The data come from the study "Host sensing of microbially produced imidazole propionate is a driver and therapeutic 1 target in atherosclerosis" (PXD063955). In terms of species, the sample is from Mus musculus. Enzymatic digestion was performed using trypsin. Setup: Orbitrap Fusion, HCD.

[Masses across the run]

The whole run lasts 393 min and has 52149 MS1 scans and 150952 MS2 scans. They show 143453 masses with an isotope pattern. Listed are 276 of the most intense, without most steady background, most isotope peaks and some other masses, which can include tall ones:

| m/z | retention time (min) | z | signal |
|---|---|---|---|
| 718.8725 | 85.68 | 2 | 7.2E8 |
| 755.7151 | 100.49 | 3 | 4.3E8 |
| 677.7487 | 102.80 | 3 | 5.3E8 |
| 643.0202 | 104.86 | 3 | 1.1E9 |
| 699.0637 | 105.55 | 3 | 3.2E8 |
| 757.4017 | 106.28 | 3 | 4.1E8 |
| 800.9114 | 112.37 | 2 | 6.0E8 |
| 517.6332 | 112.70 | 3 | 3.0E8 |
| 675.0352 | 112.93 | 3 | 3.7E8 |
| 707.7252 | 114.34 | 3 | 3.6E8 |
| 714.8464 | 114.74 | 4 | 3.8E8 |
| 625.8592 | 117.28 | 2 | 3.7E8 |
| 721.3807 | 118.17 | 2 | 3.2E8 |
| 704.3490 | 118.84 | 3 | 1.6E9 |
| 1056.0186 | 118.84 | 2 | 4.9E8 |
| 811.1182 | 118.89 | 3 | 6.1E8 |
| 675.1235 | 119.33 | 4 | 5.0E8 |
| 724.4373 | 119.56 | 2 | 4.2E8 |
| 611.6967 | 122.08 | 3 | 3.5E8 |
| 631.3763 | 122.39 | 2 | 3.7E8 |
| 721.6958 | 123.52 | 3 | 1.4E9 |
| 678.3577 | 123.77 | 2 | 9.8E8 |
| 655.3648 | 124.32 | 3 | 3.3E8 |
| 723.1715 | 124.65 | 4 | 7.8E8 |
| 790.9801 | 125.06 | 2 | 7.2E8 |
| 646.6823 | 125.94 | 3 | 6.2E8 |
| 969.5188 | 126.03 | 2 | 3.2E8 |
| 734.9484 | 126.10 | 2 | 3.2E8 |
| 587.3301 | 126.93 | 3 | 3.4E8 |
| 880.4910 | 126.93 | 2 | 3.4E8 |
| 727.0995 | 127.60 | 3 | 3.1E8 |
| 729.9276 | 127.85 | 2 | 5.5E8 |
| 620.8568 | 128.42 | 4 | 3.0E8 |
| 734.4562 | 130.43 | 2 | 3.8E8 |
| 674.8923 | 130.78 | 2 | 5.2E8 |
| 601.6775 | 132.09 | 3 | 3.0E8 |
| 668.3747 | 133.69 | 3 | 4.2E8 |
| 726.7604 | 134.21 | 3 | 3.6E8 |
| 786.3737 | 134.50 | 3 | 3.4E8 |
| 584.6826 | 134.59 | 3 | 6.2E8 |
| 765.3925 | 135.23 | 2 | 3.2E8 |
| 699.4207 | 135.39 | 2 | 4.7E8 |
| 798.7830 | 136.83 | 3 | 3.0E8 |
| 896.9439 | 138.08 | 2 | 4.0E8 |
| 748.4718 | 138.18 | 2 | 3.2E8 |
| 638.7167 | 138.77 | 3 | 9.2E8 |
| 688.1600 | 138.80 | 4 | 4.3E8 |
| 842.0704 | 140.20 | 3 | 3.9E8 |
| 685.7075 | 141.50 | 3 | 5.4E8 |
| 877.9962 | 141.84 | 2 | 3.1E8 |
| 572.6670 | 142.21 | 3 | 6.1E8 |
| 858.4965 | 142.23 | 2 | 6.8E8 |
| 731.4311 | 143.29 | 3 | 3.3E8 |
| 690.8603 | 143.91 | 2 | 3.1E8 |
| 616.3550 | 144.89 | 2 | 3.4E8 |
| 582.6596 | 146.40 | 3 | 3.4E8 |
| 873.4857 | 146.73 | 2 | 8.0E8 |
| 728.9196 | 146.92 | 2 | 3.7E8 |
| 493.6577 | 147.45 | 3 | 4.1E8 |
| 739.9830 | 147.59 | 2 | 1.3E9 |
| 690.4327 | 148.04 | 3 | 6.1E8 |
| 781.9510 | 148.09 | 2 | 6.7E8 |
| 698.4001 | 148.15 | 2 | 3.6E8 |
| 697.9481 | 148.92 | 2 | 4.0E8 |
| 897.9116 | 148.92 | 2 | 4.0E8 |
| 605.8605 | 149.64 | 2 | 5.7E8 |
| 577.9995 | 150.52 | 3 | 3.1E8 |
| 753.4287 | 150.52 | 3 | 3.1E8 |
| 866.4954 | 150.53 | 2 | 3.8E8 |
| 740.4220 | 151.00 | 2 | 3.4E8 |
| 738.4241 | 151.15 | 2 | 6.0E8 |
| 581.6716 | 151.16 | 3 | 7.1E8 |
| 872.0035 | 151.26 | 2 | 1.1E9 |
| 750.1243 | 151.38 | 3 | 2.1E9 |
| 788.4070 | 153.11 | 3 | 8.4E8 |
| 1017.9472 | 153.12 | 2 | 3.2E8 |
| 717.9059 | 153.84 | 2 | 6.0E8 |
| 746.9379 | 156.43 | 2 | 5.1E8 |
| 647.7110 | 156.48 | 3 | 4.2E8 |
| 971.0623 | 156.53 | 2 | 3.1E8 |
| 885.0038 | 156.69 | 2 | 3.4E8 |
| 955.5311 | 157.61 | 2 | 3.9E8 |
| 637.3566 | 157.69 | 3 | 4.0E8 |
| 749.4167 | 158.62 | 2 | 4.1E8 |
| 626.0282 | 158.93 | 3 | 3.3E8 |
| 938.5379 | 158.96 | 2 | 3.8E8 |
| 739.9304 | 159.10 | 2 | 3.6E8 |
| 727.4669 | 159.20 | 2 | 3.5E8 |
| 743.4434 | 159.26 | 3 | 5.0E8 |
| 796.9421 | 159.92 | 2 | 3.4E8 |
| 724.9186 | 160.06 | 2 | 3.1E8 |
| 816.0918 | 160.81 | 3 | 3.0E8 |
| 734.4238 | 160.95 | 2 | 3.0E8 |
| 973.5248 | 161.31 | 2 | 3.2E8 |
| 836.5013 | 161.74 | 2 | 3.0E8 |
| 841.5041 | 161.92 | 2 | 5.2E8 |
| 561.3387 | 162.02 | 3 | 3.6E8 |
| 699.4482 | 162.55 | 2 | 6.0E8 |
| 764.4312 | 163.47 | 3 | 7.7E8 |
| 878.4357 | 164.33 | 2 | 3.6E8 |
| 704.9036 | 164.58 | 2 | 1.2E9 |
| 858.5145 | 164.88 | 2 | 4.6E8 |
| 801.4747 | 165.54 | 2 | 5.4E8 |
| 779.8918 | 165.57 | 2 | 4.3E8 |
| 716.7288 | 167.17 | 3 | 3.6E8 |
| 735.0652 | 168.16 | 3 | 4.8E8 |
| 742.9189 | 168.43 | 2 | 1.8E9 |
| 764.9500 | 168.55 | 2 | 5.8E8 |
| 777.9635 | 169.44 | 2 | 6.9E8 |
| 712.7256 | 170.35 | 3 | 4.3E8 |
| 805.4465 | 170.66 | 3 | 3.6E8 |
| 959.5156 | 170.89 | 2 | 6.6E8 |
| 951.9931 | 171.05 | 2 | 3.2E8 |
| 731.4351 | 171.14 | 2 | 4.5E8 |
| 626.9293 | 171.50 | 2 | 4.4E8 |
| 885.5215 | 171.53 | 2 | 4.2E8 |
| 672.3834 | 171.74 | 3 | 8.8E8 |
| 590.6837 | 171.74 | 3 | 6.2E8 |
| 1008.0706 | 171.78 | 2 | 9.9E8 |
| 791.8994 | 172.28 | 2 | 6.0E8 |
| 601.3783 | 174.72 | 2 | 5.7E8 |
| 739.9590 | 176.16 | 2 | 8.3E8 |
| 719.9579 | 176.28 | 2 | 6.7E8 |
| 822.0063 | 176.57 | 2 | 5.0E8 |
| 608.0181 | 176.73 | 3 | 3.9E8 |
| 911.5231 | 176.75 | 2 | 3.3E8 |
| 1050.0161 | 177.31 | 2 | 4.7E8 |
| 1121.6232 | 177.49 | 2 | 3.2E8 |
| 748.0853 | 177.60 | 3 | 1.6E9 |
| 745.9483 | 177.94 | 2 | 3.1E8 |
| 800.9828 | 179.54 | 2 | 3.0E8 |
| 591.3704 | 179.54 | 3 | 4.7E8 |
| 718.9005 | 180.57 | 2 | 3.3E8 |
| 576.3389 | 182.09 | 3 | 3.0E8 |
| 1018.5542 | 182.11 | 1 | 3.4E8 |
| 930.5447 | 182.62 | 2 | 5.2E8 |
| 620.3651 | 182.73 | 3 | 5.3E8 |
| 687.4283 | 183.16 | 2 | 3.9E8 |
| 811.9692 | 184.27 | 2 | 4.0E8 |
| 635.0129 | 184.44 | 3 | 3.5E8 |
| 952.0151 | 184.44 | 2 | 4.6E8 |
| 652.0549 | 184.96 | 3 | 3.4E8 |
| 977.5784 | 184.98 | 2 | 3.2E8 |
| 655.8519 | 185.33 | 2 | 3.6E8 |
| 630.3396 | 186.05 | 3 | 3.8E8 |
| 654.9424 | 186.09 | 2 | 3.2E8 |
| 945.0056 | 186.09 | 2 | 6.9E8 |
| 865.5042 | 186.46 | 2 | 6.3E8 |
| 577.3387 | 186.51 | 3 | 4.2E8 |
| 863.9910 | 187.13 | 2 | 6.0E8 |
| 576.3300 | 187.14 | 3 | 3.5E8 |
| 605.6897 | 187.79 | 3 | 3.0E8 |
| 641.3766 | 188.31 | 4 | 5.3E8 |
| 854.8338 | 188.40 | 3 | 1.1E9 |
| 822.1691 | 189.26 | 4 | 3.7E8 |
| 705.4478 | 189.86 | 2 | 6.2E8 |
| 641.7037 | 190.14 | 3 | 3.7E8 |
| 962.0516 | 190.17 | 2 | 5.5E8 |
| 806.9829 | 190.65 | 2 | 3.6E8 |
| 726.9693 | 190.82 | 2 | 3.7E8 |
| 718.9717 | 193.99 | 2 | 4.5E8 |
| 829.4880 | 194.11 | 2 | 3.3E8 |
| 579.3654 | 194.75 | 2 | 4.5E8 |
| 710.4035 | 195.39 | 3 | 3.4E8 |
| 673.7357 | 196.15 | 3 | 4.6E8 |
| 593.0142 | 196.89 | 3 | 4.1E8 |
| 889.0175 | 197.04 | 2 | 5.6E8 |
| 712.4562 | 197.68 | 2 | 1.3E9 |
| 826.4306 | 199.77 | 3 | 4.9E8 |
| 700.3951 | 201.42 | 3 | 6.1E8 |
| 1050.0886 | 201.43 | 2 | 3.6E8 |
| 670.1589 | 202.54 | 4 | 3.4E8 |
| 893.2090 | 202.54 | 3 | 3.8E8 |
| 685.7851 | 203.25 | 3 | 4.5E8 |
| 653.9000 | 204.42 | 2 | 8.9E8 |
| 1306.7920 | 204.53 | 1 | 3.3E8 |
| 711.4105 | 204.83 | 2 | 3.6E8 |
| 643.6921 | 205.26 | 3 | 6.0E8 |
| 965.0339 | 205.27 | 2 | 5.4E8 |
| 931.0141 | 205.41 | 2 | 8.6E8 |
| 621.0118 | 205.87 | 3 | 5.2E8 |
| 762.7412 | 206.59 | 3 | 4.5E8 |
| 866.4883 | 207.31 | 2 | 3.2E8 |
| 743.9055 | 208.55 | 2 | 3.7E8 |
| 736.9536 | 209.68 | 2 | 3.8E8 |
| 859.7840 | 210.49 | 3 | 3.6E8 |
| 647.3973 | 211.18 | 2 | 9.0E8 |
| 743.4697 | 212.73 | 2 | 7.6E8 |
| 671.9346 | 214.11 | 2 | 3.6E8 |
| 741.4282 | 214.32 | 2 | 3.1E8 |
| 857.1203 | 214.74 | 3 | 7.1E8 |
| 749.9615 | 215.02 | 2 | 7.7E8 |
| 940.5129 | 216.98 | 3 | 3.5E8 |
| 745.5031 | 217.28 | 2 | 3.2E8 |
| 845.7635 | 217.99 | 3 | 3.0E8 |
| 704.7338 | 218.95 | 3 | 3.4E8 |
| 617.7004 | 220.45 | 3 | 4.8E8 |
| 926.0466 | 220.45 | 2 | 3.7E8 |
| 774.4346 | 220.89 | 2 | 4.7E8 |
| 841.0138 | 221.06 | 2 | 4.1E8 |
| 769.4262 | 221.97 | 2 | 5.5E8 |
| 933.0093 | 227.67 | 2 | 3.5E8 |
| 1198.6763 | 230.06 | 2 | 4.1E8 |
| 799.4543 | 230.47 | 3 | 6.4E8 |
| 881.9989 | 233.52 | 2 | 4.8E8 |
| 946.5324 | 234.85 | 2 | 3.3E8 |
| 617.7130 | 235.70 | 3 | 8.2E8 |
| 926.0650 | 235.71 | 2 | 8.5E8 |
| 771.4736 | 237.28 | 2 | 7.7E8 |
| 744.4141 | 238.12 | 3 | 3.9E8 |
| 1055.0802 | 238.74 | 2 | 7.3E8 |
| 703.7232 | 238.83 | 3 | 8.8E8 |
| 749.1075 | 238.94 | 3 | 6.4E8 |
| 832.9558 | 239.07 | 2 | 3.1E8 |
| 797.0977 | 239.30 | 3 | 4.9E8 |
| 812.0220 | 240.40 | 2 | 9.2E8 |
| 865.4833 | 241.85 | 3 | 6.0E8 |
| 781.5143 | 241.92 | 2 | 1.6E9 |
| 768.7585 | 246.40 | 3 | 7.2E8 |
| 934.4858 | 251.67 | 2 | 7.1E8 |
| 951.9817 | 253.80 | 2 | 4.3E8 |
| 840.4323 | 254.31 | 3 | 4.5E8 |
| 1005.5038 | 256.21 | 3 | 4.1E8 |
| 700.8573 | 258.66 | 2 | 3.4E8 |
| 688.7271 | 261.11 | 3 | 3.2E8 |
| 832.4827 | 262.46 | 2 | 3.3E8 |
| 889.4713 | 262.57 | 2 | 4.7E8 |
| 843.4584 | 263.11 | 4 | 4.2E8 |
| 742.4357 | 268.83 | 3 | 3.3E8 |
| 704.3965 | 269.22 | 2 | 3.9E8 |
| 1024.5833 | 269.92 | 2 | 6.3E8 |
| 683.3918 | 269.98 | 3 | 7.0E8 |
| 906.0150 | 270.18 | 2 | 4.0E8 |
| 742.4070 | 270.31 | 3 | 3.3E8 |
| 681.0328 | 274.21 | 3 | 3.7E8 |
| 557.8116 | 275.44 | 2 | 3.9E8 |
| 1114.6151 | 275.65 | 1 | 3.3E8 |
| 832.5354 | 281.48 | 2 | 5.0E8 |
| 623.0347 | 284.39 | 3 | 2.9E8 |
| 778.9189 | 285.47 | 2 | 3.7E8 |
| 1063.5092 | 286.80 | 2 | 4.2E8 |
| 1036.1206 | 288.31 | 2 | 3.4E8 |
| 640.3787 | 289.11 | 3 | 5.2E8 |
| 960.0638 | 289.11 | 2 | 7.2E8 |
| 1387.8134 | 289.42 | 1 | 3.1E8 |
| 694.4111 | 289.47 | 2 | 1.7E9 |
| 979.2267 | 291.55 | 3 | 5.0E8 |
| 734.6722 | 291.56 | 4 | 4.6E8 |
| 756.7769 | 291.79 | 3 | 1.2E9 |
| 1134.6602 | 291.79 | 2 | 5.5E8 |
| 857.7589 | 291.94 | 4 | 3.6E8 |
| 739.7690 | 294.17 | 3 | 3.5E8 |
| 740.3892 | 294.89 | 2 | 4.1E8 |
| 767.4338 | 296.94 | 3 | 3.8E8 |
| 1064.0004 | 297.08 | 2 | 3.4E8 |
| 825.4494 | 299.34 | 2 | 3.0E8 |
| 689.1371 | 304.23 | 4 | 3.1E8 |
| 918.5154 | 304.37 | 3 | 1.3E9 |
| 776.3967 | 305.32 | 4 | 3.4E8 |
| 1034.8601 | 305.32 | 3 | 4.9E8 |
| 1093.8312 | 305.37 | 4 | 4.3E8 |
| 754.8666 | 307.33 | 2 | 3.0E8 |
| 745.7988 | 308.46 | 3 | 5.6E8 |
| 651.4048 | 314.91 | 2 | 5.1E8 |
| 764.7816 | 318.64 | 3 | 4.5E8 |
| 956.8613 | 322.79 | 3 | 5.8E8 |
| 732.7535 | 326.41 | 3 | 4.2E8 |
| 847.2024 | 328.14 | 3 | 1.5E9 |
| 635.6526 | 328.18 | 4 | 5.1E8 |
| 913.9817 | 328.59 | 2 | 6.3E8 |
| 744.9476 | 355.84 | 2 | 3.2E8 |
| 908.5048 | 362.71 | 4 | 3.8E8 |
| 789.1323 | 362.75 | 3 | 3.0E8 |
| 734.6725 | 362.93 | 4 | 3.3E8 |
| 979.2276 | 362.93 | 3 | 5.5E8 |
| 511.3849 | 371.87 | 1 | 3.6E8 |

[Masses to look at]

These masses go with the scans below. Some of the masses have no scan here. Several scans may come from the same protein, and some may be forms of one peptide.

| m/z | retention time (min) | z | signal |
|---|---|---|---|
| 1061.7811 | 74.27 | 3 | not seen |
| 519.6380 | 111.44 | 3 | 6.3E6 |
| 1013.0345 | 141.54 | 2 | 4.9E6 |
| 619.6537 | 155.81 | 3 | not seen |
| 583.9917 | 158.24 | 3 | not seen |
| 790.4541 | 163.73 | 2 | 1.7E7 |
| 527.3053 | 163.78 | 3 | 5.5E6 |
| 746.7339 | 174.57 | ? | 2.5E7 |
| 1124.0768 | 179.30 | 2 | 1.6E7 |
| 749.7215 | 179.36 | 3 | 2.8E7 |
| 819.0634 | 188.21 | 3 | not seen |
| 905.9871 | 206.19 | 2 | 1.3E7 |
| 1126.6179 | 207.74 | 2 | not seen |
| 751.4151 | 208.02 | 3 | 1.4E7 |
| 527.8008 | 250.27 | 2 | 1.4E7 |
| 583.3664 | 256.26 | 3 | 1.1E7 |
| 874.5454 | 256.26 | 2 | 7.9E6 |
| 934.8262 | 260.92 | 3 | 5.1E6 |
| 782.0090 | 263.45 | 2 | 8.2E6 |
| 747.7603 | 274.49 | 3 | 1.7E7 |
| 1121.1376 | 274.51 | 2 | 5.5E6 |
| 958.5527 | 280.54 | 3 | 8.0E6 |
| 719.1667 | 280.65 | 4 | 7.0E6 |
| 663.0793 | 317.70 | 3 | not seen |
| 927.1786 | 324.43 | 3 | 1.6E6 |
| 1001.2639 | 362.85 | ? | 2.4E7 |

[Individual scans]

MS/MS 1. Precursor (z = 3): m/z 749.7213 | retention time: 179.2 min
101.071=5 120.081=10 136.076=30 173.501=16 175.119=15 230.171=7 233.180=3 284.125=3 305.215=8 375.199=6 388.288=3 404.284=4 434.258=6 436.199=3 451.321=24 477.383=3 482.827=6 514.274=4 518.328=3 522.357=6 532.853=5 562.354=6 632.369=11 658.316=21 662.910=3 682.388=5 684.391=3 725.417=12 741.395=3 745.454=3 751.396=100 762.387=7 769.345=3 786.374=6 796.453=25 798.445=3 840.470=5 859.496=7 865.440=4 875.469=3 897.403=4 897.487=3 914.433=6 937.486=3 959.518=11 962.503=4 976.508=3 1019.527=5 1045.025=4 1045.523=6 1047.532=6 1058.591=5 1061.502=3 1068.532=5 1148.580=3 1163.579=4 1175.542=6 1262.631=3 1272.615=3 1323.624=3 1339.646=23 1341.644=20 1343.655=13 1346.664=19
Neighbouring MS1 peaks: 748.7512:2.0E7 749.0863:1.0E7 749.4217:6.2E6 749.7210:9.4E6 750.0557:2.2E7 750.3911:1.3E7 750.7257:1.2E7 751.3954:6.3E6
Peaks accounted for:
101.071,immonium Q
120.081,immonium F
136.076,immonium Y
175.119,y(1)
284.125,int(PAD)
305.215,whole tag
375.199,y(3)
562.354,b(3)
658.316,y(6)
725.417,b(4)
769.345,y(7)-NH3
786.374,y(7)
796.453,b(5)
897.403,y(8)-NH3
914.433,y(8)
959.518,b(6)
1061.502,y(9)
1175.542,y(10)
Candidate: (+304.21)-SLGYAYINFQQPADAER
Confidence in the match: 99%
Protein: Polyadenylate-binding protein 1-like (Pabpc1l, A2A5N3)

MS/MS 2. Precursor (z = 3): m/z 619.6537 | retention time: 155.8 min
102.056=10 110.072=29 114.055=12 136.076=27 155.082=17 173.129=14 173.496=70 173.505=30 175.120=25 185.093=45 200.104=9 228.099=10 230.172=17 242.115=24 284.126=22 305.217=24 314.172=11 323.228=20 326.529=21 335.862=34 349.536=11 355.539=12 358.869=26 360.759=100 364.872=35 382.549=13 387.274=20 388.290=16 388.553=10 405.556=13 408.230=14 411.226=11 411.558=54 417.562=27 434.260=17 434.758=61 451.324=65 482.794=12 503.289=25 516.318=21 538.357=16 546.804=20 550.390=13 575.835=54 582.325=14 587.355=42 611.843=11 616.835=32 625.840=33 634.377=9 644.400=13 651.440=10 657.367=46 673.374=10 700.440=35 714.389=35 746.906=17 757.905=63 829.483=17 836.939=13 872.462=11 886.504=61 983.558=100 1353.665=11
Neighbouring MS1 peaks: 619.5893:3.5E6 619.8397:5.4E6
Peaks accounted for:
102.056,immonium E
114.055,b(1)
136.076,immonium Y
185.093,b(2)
242.115,b(3)
305.217,whole tag
360.759,y(3) 2+
451.324,y(1)
482.794,y(5) 2+
575.835,y(6) 2+
657.367,y(7) 2+
714.389,y(8) 2+
757.905,y(9) 2+
836.939,y(11) 2+
872.462,y(12) 2+
Candidate: (+42.01)-AAGTSNYWEDLRK(+304.21)
Confidence in the match: 99%
Protein: Golgi SNAP receptor complex member 1 (Gosr1, O88630)

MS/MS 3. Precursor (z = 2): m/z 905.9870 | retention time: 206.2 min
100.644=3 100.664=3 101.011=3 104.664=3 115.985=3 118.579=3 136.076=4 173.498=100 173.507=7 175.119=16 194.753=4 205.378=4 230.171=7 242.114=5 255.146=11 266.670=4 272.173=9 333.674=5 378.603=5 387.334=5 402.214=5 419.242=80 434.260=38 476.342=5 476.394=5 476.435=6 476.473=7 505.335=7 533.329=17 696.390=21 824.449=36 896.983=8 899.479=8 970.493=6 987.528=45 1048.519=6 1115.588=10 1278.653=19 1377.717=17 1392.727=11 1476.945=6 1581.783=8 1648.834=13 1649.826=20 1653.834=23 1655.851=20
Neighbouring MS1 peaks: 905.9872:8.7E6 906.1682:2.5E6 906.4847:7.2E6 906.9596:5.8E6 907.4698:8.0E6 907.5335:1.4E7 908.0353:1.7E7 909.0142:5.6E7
Peaks accounted for:
136.076,immonium Y
175.119,y(1)
242.114,int(PGS)
255.146,y(2)-NH3
272.173,y(2)
402.214,y(3)-NH3
419.242,y(3)
434.260,b(1)
505.335,a(2)
533.329,b(2)
696.390,b(3)
824.449,b(4)
896.983,precursor-H2O 2+
987.528,y(9)
1115.588,y(10)
1278.653,y(11)
1377.717,y(12)
1392.727,b(10)
Candidate: (+304.21)-EVYQPGSVLDFPR
Confidence in the match: 99%
Protein: Guanine nucleotide-binding protein-like 1 (Gnl1, P36916)

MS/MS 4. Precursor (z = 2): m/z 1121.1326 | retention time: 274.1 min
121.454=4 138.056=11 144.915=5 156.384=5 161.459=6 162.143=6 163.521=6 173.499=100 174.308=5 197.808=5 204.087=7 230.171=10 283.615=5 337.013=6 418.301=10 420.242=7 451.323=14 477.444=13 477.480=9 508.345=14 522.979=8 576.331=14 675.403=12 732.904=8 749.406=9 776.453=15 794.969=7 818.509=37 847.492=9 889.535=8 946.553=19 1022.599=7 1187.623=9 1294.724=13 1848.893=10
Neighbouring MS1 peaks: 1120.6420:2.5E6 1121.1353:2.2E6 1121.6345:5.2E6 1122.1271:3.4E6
Peaks accounted for:
420.242,b(1)
451.323,y(1)
508.345,y(2)
576.331,b(3)
675.403,b(4)
776.453,b(5)
818.509,y(5)
889.535,b(6)
946.553,b(7)
1022.599,y(7)
Candidate: (+304.21)-DGVVTIGC(+57.02)IGFPNVGK(+304.21)
Confidence in the match: 99%
Protein: Guanine nucleotide-binding protein-like 1 (Gnl1, P36916)

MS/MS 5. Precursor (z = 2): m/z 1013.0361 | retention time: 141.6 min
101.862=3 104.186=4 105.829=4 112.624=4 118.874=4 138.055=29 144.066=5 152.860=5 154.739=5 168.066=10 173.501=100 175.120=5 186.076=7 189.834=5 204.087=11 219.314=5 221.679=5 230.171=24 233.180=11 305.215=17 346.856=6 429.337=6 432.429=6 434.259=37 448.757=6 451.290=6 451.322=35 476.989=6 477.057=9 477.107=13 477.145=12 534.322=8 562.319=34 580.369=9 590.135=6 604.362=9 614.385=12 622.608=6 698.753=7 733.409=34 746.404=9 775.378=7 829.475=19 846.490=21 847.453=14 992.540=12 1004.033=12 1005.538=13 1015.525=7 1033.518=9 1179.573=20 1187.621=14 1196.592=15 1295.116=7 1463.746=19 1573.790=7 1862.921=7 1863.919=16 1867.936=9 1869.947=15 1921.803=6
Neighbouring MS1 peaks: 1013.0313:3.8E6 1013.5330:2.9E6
Peaks accounted for:
305.215,whole tag
434.259,b(1)
451.322,y(1)
534.322,a(2)
562.319,b(2)
614.385,y(2)
746.404,b(4)
829.475,y(4)
847.453,b(5)
992.540,y(5)
1004.033,precursor-H2O 2+
1005.538,a(6)
1015.525,b(6)-H2O
1033.518,b(6)
1179.573,b(7)-NH3
1196.592,b(7)
1463.746,y(9)
1573.790,y(10)-H2O
Candidate: (+304.21)-EQPSTWYSQYK(+304.21)
Confidence in the match: 99%
Protein: Isoform 2 of Collagen alpha-1(V) chain (Col5a1, O88207-2)

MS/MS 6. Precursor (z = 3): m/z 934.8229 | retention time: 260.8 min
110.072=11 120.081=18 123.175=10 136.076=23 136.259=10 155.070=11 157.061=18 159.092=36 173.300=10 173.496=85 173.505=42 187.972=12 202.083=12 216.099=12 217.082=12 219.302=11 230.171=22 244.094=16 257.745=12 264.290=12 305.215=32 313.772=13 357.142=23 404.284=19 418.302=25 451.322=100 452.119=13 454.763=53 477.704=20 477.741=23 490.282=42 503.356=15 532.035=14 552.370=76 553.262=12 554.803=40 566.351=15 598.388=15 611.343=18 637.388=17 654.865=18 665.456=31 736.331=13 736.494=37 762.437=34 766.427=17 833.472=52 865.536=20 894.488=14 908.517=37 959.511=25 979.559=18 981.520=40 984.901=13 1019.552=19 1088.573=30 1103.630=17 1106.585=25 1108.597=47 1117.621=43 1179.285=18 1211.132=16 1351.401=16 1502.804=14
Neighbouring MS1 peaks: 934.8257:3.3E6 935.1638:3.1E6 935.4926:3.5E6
Peaks accounted for:
159.092,immonium W
305.215,whole tag
418.302,b(1)
451.322,y(1)
552.370,y(2)
665.456,y(3)
736.494,y(4)
762.437,b(4)
833.472,b(5)
865.536,y(5)
1019.552,b(6)
1088.573,b(7)-H2O
1106.585,b(7)
Candidate: (+304.21)-IQSEAWSLVDSSENSEAITK(+304.21)
Confidence in the match: 90%
Protein: Aftiphilin (Aftph, Q80WT5)
Apparently also in the isolation window: (+304.21)-VVYGGGAAEISC(+57.02)ALAVSQEADK(+304.21) [z=3] - b(2) 503.356, y(2) 566.351, y(3) 637.388, y(4) 766.427, y(5) 894.488, b(7) 908.517, b(8) 979.559, y(6) 981.520, b(9) 1108.597

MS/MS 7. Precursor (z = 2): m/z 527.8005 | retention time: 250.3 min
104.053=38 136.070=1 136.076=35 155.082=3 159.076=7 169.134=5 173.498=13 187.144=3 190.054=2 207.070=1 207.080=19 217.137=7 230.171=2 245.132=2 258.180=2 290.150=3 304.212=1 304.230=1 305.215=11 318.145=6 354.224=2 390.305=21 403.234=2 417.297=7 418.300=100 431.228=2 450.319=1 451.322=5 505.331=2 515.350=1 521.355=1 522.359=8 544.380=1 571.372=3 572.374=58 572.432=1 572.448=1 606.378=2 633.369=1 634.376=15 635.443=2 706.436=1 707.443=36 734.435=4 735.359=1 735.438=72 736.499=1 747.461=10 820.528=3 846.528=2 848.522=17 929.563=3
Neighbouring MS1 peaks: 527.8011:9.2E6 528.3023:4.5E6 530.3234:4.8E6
Peaks accounted for:
104.053,immonium M
136.076,immonium Y
155.082,int(PG)
207.080,y(2)
217.137,int(LM-CO)
245.132,int(LM)
305.215,whole tag
318.145,int(PGY)
390.305,a(1)
418.300,b(1)
431.228,int(PGYL)
515.350,b(2)
544.380,a(3)
572.374,b(3)
707.443,a(4)
735.438,b(4)
820.528,a(5)
848.522,b(5)
Candidate: (+304.21)-LPGYLMG
Confidence in the match: 90%
Protein: Oligosaccharyltransferase complex subunit OSTC (Ostc, Q78XF5)
Apparently also in the isolation window: (+304.21)-LSEIVTLAK(+304.21) [z=3] - y(1) 451.322, b(2) 505.331, y(2) 522.359, b(3) 634.376, y(3) 635.443, b(4) 747.461, b(5) 846.528

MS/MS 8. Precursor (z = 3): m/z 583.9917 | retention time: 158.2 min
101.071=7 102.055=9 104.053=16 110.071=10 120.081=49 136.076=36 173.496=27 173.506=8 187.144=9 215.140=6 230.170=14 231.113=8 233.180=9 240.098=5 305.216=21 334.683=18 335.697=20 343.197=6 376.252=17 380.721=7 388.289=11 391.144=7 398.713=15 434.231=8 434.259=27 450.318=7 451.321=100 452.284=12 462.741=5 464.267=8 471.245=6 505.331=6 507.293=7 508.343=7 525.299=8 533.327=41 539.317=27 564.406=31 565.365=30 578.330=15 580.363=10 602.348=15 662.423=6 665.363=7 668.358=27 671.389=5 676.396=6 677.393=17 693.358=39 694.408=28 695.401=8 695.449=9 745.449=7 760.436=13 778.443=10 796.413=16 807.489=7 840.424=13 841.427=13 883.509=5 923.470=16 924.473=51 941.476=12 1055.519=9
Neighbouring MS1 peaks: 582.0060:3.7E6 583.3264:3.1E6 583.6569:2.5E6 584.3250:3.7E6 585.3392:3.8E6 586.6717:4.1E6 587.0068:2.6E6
Peaks accounted for:
101.071,immonium Q
102.055,immonium E
104.053,immonium M
136.076,immonium Y
305.216,whole tag
376.252,b(1)
451.321,y(1)
539.317,b(2)
564.406,y(2)
668.358,b(3)
695.449,y(3)
796.413,b(4)
883.509,y(5)
924.473,b(6)
1055.519,b(7)
Candidate: (+304.21)-AYEQAGMMLK(+304.21)
Confidence in the match: 99%
Protein: Gamma-soluble NSF attachment protein (Napg, Q9CWZ7)
Apparently also in the isolation window: (+304.21)-EVC(+57.02)FTIENK(+304.21) [z=3] - b(2) 533.327, y(2) 565.365, b(3) 693.358, y(3) 694.408, y(4) 807.489, b(4) 840.424, b(5) 941.476

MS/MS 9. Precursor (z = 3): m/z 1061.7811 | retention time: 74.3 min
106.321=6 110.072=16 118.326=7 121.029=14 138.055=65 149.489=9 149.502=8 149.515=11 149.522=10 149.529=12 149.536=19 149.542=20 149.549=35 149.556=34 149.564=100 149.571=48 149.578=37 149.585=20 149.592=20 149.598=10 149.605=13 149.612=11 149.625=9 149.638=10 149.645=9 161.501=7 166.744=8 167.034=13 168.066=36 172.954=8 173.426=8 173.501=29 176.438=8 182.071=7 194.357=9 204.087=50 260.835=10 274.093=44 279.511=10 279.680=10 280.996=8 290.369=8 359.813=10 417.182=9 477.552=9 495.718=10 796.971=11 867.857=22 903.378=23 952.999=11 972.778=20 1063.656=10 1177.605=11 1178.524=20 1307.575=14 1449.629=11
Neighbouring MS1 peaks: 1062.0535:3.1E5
Peaks accounted for: -
Candidate: no reliable match

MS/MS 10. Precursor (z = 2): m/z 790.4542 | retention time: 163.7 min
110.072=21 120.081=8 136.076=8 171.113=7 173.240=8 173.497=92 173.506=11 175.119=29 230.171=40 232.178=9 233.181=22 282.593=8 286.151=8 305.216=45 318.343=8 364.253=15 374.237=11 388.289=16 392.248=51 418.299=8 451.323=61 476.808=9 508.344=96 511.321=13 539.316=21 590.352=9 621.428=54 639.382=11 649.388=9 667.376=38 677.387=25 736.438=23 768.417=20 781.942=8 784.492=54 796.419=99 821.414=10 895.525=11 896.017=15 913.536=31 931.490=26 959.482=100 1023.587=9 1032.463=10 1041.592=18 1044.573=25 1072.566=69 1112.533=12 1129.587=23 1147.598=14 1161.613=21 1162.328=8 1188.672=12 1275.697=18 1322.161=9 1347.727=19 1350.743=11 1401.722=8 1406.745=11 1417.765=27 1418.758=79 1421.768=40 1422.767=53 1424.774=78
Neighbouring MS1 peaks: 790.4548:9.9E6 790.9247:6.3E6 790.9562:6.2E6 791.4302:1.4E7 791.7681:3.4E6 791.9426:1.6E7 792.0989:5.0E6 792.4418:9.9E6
Peaks accounted for:
120.081,immonium F
136.076,immonium Y
171.113,int(LG)
305.216,whole tag
364.253,a(1)
392.248,b(1)
451.323,y(1)
508.344,y(2)
511.321,a(2)
539.316,b(2)
621.428,y(3)
639.382,a(3)
667.376,b(3)
781.942,precursor-NH3 2+
784.492,y(4)
796.419,b(4)
895.525,y(5)-H2O
913.536,y(5)
931.490,a(5)
959.482,b(5)
1023.587,y(6)-H2O
1041.592,y(6)
1044.573,a(6)
1072.566,b(6)
1129.587,b(7)
1188.672,y(7)
Candidate: (+304.21)-SFQEYLGK(+304.21)
Confidence in the match: 99%
Protein: Guanine nucleotide-binding protein-like 1 (Gnl1, P36916)

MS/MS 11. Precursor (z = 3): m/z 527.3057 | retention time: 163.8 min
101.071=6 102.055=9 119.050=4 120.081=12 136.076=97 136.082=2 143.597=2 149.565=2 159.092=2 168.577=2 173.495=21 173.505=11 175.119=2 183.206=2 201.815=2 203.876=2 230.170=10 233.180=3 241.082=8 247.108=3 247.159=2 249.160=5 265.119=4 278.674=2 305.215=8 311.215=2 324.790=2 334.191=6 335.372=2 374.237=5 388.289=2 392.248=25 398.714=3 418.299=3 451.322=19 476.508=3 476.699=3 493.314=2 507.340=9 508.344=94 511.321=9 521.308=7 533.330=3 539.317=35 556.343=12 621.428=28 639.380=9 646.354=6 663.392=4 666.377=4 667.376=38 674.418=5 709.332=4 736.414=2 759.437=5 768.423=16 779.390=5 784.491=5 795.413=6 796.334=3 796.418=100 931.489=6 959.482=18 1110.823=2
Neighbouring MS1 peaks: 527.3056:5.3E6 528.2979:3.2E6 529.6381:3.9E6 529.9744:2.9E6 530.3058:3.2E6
Same neutral mass as scan 10, in a different charge state and at about the same time. Recurring here: that scan's b(2), b(3), b(4), b(5), y(1), y(2), y(3) and y(4).
Peaks accounted for:
101.071,immonium Q
102.055,immonium E
120.081,immonium F
136.076,immonium Y
305.215,whole tag
311.215,y(3) 2+
392.248,b(1)
451.322,y(1)
508.344,y(2)
511.321,a(2)
539.317,b(2)
621.428,y(3)
639.380,a(3)
667.376,b(3)
768.423,a(4)
779.390,b(4)-NH3
784.491,y(4)
796.418,b(4)
931.489,a(5)
959.482,b(5)
Candidate: (+304.21)-SFQEYLGK(+304.21)
Confidence in the match: 99%
Protein: Guanine nucleotide-binding protein-like 1 (Gnl1, P36916)

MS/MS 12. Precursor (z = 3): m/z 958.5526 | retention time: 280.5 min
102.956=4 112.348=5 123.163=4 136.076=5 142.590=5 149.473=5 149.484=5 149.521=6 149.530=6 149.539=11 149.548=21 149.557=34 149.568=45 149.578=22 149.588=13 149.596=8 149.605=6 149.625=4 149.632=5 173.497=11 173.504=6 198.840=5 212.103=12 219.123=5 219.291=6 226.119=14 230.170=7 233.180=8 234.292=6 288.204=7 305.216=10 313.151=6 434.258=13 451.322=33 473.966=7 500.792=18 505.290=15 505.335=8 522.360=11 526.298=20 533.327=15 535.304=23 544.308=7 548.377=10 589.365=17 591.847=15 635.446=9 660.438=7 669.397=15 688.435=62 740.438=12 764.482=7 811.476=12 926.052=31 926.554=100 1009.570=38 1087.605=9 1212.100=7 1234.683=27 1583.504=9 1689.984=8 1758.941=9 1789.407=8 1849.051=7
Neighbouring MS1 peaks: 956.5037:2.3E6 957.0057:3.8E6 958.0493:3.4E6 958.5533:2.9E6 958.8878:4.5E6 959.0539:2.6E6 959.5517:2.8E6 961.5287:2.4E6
Peaks accounted for:
305.216,whole tag
313.151,int(PNT)
451.322,y(1)
505.290,y(7) 2+
589.365,b(3)
660.438,a(4)
669.397,y(3)
688.435,b(4)
740.438,y(4)
811.476,y(5)
1009.570,y(7)
1087.605,b(8)
1234.683,y(9)
Candidate: (+304.21)-VANVPNTSLLVNIPQPTAASMK(+304.21)
Confidence in the match: 90%
Protein: Transcriptional repressor p66 alpha (Gatad2a, Q8CHY6)

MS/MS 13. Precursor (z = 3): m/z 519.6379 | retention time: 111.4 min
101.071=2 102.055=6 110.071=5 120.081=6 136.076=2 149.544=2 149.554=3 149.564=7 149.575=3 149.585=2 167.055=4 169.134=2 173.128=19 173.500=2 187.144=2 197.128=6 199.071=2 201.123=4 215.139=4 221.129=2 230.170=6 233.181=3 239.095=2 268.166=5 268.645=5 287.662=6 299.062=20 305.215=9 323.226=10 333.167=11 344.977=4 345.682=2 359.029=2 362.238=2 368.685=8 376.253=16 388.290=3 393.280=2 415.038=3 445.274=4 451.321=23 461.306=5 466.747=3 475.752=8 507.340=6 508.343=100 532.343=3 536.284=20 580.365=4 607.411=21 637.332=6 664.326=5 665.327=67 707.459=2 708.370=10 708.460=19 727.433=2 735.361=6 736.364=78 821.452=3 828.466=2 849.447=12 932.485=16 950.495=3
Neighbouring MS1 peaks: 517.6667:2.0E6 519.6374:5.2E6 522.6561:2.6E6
Peaks accounted for:
102.055,immonium E
173.128,int(TV-CO)
187.144,int(IT-CO)
197.128,int(IT-H2O)
201.123,int(TV)
215.139,int(IT)
305.215,whole tag
376.253,b(1)
451.321,y(1)
508.343,y(2)
536.284,b(2)
607.411,y(3)
637.332,a(3)
665.327,b(3)
708.370,a(4)
708.460,y(4)
736.364,b(4)
821.452,a(5)
849.447,b(5)
932.485,b(6)-H2O
950.495,b(6)
Candidate: (+304.21)-AC(+57.02)EAITVGK(+304.21)
Confidence in the match: 99%
Protein: Guanine nucleotide-binding protein-like 1 (Gnl1, P36916)

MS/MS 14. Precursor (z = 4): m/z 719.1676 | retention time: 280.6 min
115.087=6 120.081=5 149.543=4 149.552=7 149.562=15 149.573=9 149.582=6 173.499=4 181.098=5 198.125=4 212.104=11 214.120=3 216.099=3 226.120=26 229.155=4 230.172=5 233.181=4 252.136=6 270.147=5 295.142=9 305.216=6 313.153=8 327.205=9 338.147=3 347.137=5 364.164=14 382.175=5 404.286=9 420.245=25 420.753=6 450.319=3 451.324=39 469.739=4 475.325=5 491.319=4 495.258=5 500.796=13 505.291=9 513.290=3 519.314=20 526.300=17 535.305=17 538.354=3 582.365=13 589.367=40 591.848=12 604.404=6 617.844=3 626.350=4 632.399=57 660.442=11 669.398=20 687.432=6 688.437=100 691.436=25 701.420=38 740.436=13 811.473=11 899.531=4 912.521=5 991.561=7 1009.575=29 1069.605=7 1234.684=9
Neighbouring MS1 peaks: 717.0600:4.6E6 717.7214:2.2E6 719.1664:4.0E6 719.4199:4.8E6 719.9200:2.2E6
Same neutral mass as scan 12, in a different charge state and at about the same time. Shared peaks include that scan's b(4), y(1), y(3), y(4), y(5), y(7), y(7) 2+ and y(9).
Peaks accounted for:
198.125,int(PQ-CO)
212.104,int(PN)
214.120,int(NV)
216.099,int(NT)
226.120,int(PQ)
252.136,int(PTA-H2O)
270.147,int(PTA)
295.142,int(PNT-H2O)
305.216,whole tag
313.153,int(PNT)
327.205,int(LVN)
404.286,b(1)
451.324,y(1)
475.325,b(2)
495.258,int(PQPTA)
505.291,y(7) 2+
582.365,y(2)
589.367,b(3)
617.844,y(9) 2+
660.442,a(4)
669.398,y(3)
688.437,b(4)
740.436,y(4)
811.473,y(5)
899.531,b(6)
912.521,y(6)
991.561,y(7)-H2O
1009.575,y(7)
1069.605,b(8)-H2O
1234.684,y(9)
Candidate: (+304.21)-VANVPNTSLLVNIPQPTAASMK(+304.21)
Confidence in the match: 99%
Protein: Transcriptional repressor p66 alpha (Gatad2a, Q8CHY6)

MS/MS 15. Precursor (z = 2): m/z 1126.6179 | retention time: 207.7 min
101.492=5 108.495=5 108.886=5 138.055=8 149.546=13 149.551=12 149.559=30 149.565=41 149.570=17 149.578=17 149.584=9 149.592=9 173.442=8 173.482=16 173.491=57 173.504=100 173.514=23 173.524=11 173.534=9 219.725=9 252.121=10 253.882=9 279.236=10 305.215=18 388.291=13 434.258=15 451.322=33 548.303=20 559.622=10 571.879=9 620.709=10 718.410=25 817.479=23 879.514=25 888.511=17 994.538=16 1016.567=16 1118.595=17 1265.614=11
Peaks accounted for:
305.215,whole tag
434.258,b(1)
451.322,y(1)
548.303,b(2)
718.410,b(4)
817.479,b(5)
879.514,y(5)
888.511,b(6)
994.538,y(6)
1016.567,b(7)
Candidate: (+304.21)-ENLGVAQEIDGLEEK(+304.21)
Confidence in the match: 99%
Protein: Coiled-coil domain-containing protein 167 (Ccdc167, Q9D162)

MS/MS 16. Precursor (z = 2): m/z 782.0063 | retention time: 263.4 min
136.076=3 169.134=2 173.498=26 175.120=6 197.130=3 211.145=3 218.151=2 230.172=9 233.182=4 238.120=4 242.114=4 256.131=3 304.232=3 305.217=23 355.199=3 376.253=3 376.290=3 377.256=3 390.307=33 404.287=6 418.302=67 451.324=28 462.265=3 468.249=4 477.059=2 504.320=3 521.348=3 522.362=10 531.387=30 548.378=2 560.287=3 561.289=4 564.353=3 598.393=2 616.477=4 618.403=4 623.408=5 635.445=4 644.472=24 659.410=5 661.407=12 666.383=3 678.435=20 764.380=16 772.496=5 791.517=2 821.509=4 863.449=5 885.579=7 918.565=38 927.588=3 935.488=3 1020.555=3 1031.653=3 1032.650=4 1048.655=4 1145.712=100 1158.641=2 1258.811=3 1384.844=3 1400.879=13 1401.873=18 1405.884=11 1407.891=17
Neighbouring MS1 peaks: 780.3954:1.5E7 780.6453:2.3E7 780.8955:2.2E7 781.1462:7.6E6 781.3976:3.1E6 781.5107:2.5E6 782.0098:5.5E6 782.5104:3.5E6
Peaks accounted for:
175.120,y(1)
211.145,int(IP)
242.114,int(PGS)
305.217,whole tag
355.199,int(PGSI)
390.307,a(1)
418.302,b(1)
504.320,int(PPPLV)
564.353,y(5)-NH3
659.410,b(4)
661.407,y(6)-NH3
678.435,y(6)
772.496,b(5)
791.517,y(7)
885.579,b(6)
1048.655,y(10)
1145.712,y(11)
Candidate: (+304.21)-IPGSIIPPPLVR
Confidence in the match: 98%
Protein: Transcriptional repressor p66 alpha (Gatad2a, Q8CHY6)

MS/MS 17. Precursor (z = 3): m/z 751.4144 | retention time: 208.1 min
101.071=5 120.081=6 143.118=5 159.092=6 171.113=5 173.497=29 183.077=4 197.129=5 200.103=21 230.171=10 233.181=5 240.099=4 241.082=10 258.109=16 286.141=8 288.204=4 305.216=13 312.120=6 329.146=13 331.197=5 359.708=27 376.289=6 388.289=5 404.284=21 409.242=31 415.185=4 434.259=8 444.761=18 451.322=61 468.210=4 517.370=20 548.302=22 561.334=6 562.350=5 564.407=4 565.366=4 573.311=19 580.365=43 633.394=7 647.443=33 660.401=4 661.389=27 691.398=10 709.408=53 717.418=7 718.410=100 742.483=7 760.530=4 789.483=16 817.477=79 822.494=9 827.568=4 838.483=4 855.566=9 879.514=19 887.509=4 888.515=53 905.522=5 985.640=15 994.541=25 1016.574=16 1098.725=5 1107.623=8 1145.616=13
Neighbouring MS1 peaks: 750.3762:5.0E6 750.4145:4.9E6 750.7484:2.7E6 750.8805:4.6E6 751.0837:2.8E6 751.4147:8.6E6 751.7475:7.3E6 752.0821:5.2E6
Same neutral mass as scan 15, at another charge and at about the same time. Shared peaks include that scan's b(2), b(4), b(5), b(6), b(7), y(1), y(5) and y(6).
Peaks accounted for:
101.071,immonium Q
143.118,int(LG-CO)
171.113,int(LG)
200.103,int(AQ)
240.099,int(QE-H2O)
258.109,int(QE)
286.141,int(IDG)
305.216,whole tag
329.146,int(AQE)
415.185,int(EIDG)
434.259,b(1)
451.322,y(1)
548.302,b(2)
562.350,y(2)-H2O
580.365,y(2)
633.394,a(3)
661.389,b(3)
691.398,y(3)-H2O
709.408,y(3)
718.410,b(4)
789.483,a(5)
817.477,b(5)
822.494,y(4)
879.514,y(5)
888.515,b(6)
994.541,y(6)
1016.574,b(7)
1107.623,y(7)
1145.616,b(8)
Candidate: (+304.21)-ENLGVAQEIDGLEEK(+304.21)
Confidence in the match: 99%
Protein: Coiled-coil domain-containing protein 167 (Ccdc167, Q9D162)

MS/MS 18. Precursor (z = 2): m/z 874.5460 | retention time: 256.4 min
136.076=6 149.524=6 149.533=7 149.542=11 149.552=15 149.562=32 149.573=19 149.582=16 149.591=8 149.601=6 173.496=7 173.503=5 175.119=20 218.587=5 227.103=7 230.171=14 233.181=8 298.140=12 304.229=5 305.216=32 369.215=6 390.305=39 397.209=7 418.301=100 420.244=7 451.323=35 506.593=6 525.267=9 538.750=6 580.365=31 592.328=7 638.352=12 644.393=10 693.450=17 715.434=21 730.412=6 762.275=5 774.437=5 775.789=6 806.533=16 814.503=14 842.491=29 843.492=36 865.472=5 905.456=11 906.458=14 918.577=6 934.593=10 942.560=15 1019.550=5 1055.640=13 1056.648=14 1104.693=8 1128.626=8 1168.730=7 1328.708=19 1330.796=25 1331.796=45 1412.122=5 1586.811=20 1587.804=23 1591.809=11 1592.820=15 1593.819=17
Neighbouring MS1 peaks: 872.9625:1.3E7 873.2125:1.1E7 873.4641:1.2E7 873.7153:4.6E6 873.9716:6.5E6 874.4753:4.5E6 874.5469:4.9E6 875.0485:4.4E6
Peaks accounted for:
298.140,int(PEA)
305.216,whole tag
390.305,a(1)
397.209,int(PEAV)
418.301,b(1)
451.323,y(1)
525.267,int(PEAVQ)
580.365,y(2)
638.352,int(PEAVQL)
644.393,b(3)
693.450,y(3)
715.434,b(4)
806.533,y(4)
814.503,b(5)
934.593,y(5)
942.560,b(6)
1055.640,b(7)
1056.648,b(7) 13C
1104.693,y(7)
1168.730,b(8)
1330.796,y(9)
Candidate: (+304.21)-LPEAVQLIEK(+304.21)
Confidence in the match: 99%
Protein: Gamma-soluble NSF attachment protein (Napg, Q9CWZ7)

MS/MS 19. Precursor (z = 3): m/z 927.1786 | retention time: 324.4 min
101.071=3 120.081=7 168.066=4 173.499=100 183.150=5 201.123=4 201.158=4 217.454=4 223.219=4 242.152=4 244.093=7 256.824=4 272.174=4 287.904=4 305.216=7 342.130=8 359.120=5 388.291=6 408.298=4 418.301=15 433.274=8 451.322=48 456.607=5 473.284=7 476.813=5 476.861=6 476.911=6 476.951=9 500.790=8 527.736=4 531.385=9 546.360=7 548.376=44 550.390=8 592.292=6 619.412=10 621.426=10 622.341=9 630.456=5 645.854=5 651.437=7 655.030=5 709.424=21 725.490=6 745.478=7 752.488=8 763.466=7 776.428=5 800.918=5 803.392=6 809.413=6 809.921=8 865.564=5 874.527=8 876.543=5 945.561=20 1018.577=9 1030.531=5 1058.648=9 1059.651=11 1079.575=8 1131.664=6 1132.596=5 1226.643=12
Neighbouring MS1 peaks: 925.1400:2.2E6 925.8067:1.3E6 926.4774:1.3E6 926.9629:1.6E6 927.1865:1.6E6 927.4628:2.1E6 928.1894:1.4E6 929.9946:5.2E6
Peaks accounted for:
101.071,immonium Q
120.081,immonium F
305.216,whole tag
342.130,int(PED)
433.274,b(1)
451.322,y(1)
546.360,b(2)
550.390,y(2)
651.437,y(3)
709.424,b(3)
752.488,y(4)
865.564,y(5)
1079.575,b(7)
1226.643,b(8)
Candidate: (+304.21)-QLYPESGFPEDFSILTTVK(+304.21)
Confidence in the match: 99%
Protein: Isoform 2 of Collagen alpha-1(V) chain (Col5a1, O88207-2) (or a close relative)

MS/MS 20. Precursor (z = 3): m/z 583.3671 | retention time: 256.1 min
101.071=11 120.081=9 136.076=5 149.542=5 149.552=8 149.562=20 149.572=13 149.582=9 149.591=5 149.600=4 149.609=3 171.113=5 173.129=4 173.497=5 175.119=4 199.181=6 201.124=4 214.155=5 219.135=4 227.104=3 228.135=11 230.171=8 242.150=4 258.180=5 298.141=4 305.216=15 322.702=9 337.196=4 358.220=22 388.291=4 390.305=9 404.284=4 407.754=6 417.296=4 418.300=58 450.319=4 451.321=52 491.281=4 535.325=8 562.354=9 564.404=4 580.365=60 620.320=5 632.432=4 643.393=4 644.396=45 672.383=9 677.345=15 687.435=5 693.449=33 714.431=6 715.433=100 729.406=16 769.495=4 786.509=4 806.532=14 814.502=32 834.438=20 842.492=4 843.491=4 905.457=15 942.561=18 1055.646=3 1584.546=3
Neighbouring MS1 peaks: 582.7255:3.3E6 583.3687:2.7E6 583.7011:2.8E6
Same neutral mass as scan 18, at another charge and at about the same time. The peaks in common include that scan's b(4), b(5), b(6), b(7), y(1), y(2), y(3) and y(4).
Peaks accounted for:
101.071,immonium Q
171.113,int(AV)
214.155,int(QL-CO)
227.104,int(PE)
228.135,int(VQ)
242.150,int(QL)
298.141,int(PEA)
305.216,whole tag
390.305,a(1)
418.300,b(1)
451.321,y(1)
562.354,y(2)-H2O
580.365,y(2)
644.396,b(3)
687.435,a(4)
693.449,y(3)
715.433,b(4)
786.509,a(5)
806.532,y(4)
814.502,b(5)
942.561,b(6)
1055.646,b(7)
Candidate: (+304.21)-LPEAVQLIEK(+304.21)
Confidence in the match: 99%
Protein: Gamma-soluble NSF attachment protein (Napg, Q9CWZ7)

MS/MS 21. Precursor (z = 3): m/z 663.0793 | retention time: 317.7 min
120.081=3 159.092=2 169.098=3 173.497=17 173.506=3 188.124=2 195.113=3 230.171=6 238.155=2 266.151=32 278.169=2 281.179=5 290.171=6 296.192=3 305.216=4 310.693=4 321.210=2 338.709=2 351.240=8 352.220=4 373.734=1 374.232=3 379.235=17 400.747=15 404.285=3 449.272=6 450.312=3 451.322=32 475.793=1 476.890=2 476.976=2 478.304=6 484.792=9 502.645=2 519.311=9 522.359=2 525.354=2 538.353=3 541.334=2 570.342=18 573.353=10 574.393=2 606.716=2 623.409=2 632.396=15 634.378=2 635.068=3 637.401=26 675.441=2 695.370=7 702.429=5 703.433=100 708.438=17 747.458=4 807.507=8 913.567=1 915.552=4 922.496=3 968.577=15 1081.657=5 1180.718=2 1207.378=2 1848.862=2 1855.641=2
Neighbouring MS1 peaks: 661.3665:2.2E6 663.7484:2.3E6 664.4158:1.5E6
Peaks accounted for:
159.092,immonium W
169.098,int(AP)
195.113,int(PP)
266.151,int(APP)
305.216,whole tag
310.693,y(2)-NH3 2+
379.235,int(LAPP)
404.285,b(1)
451.322,y(1)
478.304,int(PPALV)
519.311,b(2)
632.396,b(3)
637.401,y(2)
675.441,a(4)
703.433,b(4)
708.438,y(3)
807.507,y(4)
968.577,b(7)
1081.657,b(8)
Candidate: (+304.21)-VDLAPPALVVAWK(+304.21)
Confidence in the match: 99%
Protein: Guanine nucleotide-binding protein-like 1 (Gnl1, P36916)

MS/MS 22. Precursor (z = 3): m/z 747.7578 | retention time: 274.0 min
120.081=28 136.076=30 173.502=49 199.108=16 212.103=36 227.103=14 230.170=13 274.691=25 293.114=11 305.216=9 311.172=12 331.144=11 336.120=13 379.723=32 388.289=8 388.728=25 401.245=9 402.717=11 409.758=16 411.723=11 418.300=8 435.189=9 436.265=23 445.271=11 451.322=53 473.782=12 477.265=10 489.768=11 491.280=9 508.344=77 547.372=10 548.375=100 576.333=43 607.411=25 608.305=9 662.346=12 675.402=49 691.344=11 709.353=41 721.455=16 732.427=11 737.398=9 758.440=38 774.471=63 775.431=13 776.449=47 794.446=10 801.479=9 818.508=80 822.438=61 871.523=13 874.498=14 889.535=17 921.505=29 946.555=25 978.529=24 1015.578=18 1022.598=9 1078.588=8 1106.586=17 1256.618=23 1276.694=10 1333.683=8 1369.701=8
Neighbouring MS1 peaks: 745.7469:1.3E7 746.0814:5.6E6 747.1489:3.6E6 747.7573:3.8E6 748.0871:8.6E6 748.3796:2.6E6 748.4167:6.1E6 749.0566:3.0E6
The same neutral mass as scan 4, in a different charge state and at about the same time. The peaks in common include that scan's b(4), b(5), b(6), b(7), y(1), y(2), y(5) and y(7).
Peaks accounted for:
120.081,immonium F
212.103,int(PN)
305.216,whole tag
311.172,int(PNV)
331.144,int(IGC(+57.02))
401.245,y(5)-NH3 2+
409.758,y(5) 2+
451.322,y(1)
477.265,b(2)
508.344,y(2)
576.333,b(3)
607.411,y(3)
675.402,b(4)
721.455,y(4)
758.440,b(5)-H2O
775.431,y(12)-NH3 2+
776.449,b(5)
801.479,y(5)-NH3
818.508,y(5)
871.523,b(6)-H2O
874.498,y(14)-NH3 2+
889.535,b(6)
946.555,b(7)
1022.598,y(7)
1078.588,a(8)
1106.586,b(8)
1276.694,b(10)
Candidate: (+304.21)-DGVVTIGC(+57.02)IGFPNVGK(+304.21)
Confidence in the match: 99%
Protein: Guanine nucleotide-binding protein-like 1 (Gnl1, P36916)

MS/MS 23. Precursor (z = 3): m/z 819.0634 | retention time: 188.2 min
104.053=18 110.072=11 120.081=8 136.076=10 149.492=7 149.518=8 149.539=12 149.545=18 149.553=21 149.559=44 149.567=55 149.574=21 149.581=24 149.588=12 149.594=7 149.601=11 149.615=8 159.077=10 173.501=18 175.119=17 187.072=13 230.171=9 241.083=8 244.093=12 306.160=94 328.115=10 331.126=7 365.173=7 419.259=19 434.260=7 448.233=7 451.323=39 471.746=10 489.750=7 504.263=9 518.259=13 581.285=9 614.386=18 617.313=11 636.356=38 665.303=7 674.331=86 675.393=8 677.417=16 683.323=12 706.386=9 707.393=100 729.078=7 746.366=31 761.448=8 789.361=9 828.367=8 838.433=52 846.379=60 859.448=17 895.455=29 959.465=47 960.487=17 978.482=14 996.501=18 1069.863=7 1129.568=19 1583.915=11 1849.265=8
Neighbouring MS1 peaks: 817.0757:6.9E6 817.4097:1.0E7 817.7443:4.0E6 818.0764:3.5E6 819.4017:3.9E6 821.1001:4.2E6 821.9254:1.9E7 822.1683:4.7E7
Peaks accounted for:
104.053,immonium M
159.077,int(GT)
175.119,y(1)
187.072,int(GE)
244.093,int(GEG)
306.160,y(2)
331.126,int(GSGE)
617.313,y(5)
636.356,b(3)
674.331,y(6)
707.393,b(4)
789.361,y(7)
828.367,y(8)-H2O
838.433,b(5)
846.379,y(8)
895.455,b(6)
959.465,y(9)
996.501,b(7)
1129.568,y(11)
Candidate: (+304.21)-TTEAMGTGSGEGLLGDGPVDMR
Confidence in the match: 99%
Protein: Transcriptional repressor p66 alpha (Gatad2a, Q8CHY6)

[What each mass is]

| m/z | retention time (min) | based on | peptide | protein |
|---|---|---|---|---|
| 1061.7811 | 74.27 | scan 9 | unknown | - |
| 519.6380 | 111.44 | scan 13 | (+304.21)-AC(+57.02)EAITVGK(+304.21) | Gnl1 |
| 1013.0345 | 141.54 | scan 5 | (+304.21)-EQPSTWYSQYK(+304.21) | Col5a1 |
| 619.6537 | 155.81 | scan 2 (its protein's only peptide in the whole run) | (+42.01)-AAGTSNYWEDLRK(+304.21) | Gosr1 (rests on one peptide) |
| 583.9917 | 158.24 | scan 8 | (+304.21)-AYEQAGMMLK(+304.21) | Napg |
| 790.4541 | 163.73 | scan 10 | (+304.21)-SFQEYLGK(+304.21) | Gnl1 |
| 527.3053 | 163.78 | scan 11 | (+304.21)-SFQEYLGK(+304.21) | Gnl1 |
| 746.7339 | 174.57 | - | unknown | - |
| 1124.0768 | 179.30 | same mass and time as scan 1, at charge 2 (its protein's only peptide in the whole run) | (+304.21)-SLGYAYINFQQPADAER | Pabpc1l (rests on one peptide) |
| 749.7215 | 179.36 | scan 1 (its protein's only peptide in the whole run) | (+304.21)-SLGYAYINFQQPADAER | Pabpc1l (rests on one peptide) |
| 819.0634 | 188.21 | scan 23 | (+304.21)-TTEAMGTGSGEGLLGDGPVDMR | Gatad2a |
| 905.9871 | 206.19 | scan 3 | (+304.21)-EVYQPGSVLDFPR | Gnl1 |
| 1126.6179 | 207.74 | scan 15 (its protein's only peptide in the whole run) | (+304.21)-ENLGVAQEIDGLEEK(+304.21) | Ccdc167 (rests on one peptide) |
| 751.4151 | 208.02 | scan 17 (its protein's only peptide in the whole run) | (+304.21)-ENLGVAQEIDGLEEK(+304.21) | Ccdc167 (rests on one peptide) |
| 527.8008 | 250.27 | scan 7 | (+304.21)-LPGYLMG | Ostc |
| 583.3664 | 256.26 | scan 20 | (+304.21)-LPEAVQLIEK(+304.21) | Napg |
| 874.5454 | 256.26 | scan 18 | (+304.21)-LPEAVQLIEK(+304.21) | Napg |
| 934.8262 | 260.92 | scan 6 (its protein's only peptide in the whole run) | (+304.21)-IQSEAWSLVDSSENSEAITK(+304.21) | Aftph (rests on one peptide) |
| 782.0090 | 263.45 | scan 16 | (+304.21)-IPGSIIPPPLVR | Gatad2a |
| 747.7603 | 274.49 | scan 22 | (+304.21)-DGVVTIGC(+57.02)IGFPNVGK(+304.21) | Gnl1 |
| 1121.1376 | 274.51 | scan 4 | (+304.21)-DGVVTIGC(+57.02)IGFPNVGK(+304.21) | Gnl1 |
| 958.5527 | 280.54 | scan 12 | (+304.21)-VANVPNTSLLVNIPQPTAASMK(+304.21) | Gatad2a |
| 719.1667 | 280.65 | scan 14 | (+304.21)-VANVPNTSLLVNIPQPTAASMK(+304.21) | Gatad2a |
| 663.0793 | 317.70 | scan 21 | (+304.21)-VDLAPPALVVAWK(+304.21) | Gnl1 |
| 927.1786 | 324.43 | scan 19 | (+304.21)-QLYPESGFPEDFSILTTVK(+304.21) | Col5a1 (or a close relative) |
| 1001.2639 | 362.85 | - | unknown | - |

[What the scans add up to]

- Scans 3, 4, 10, 11, 13, 21 and 22: 5 peptides of Guanine nucleotide-binding protein-like 1 (Gnl1, P36916). These scans cover residues 119-131, 151-158, 227-239, 293-301 and 358-373 of its 607 residues.
- Scans 5 and 19: 2 peptides of Isoform 2 of Collagen alpha-1(V) chain (Col5a1, O88207-2). These scans cover residues 89-107 and 1698-1708 of its 1838 residues. 1 of the peptides could also come from a close relative.
- Scans 8, 18 and 20: 2 peptides of Gamma-soluble NSF attachment protein (Napg, Q9CWZ7). These scans cover residues 77-86 and 91-100 of its 312 residues.
- Scans 12, 14, 16 and 23: 3 peptides of Transcriptional repressor p66 alpha (Gatad2a, Q8CHY6). These scans cover residues 61-82, 210-221 and 289-310 of its 629 residues.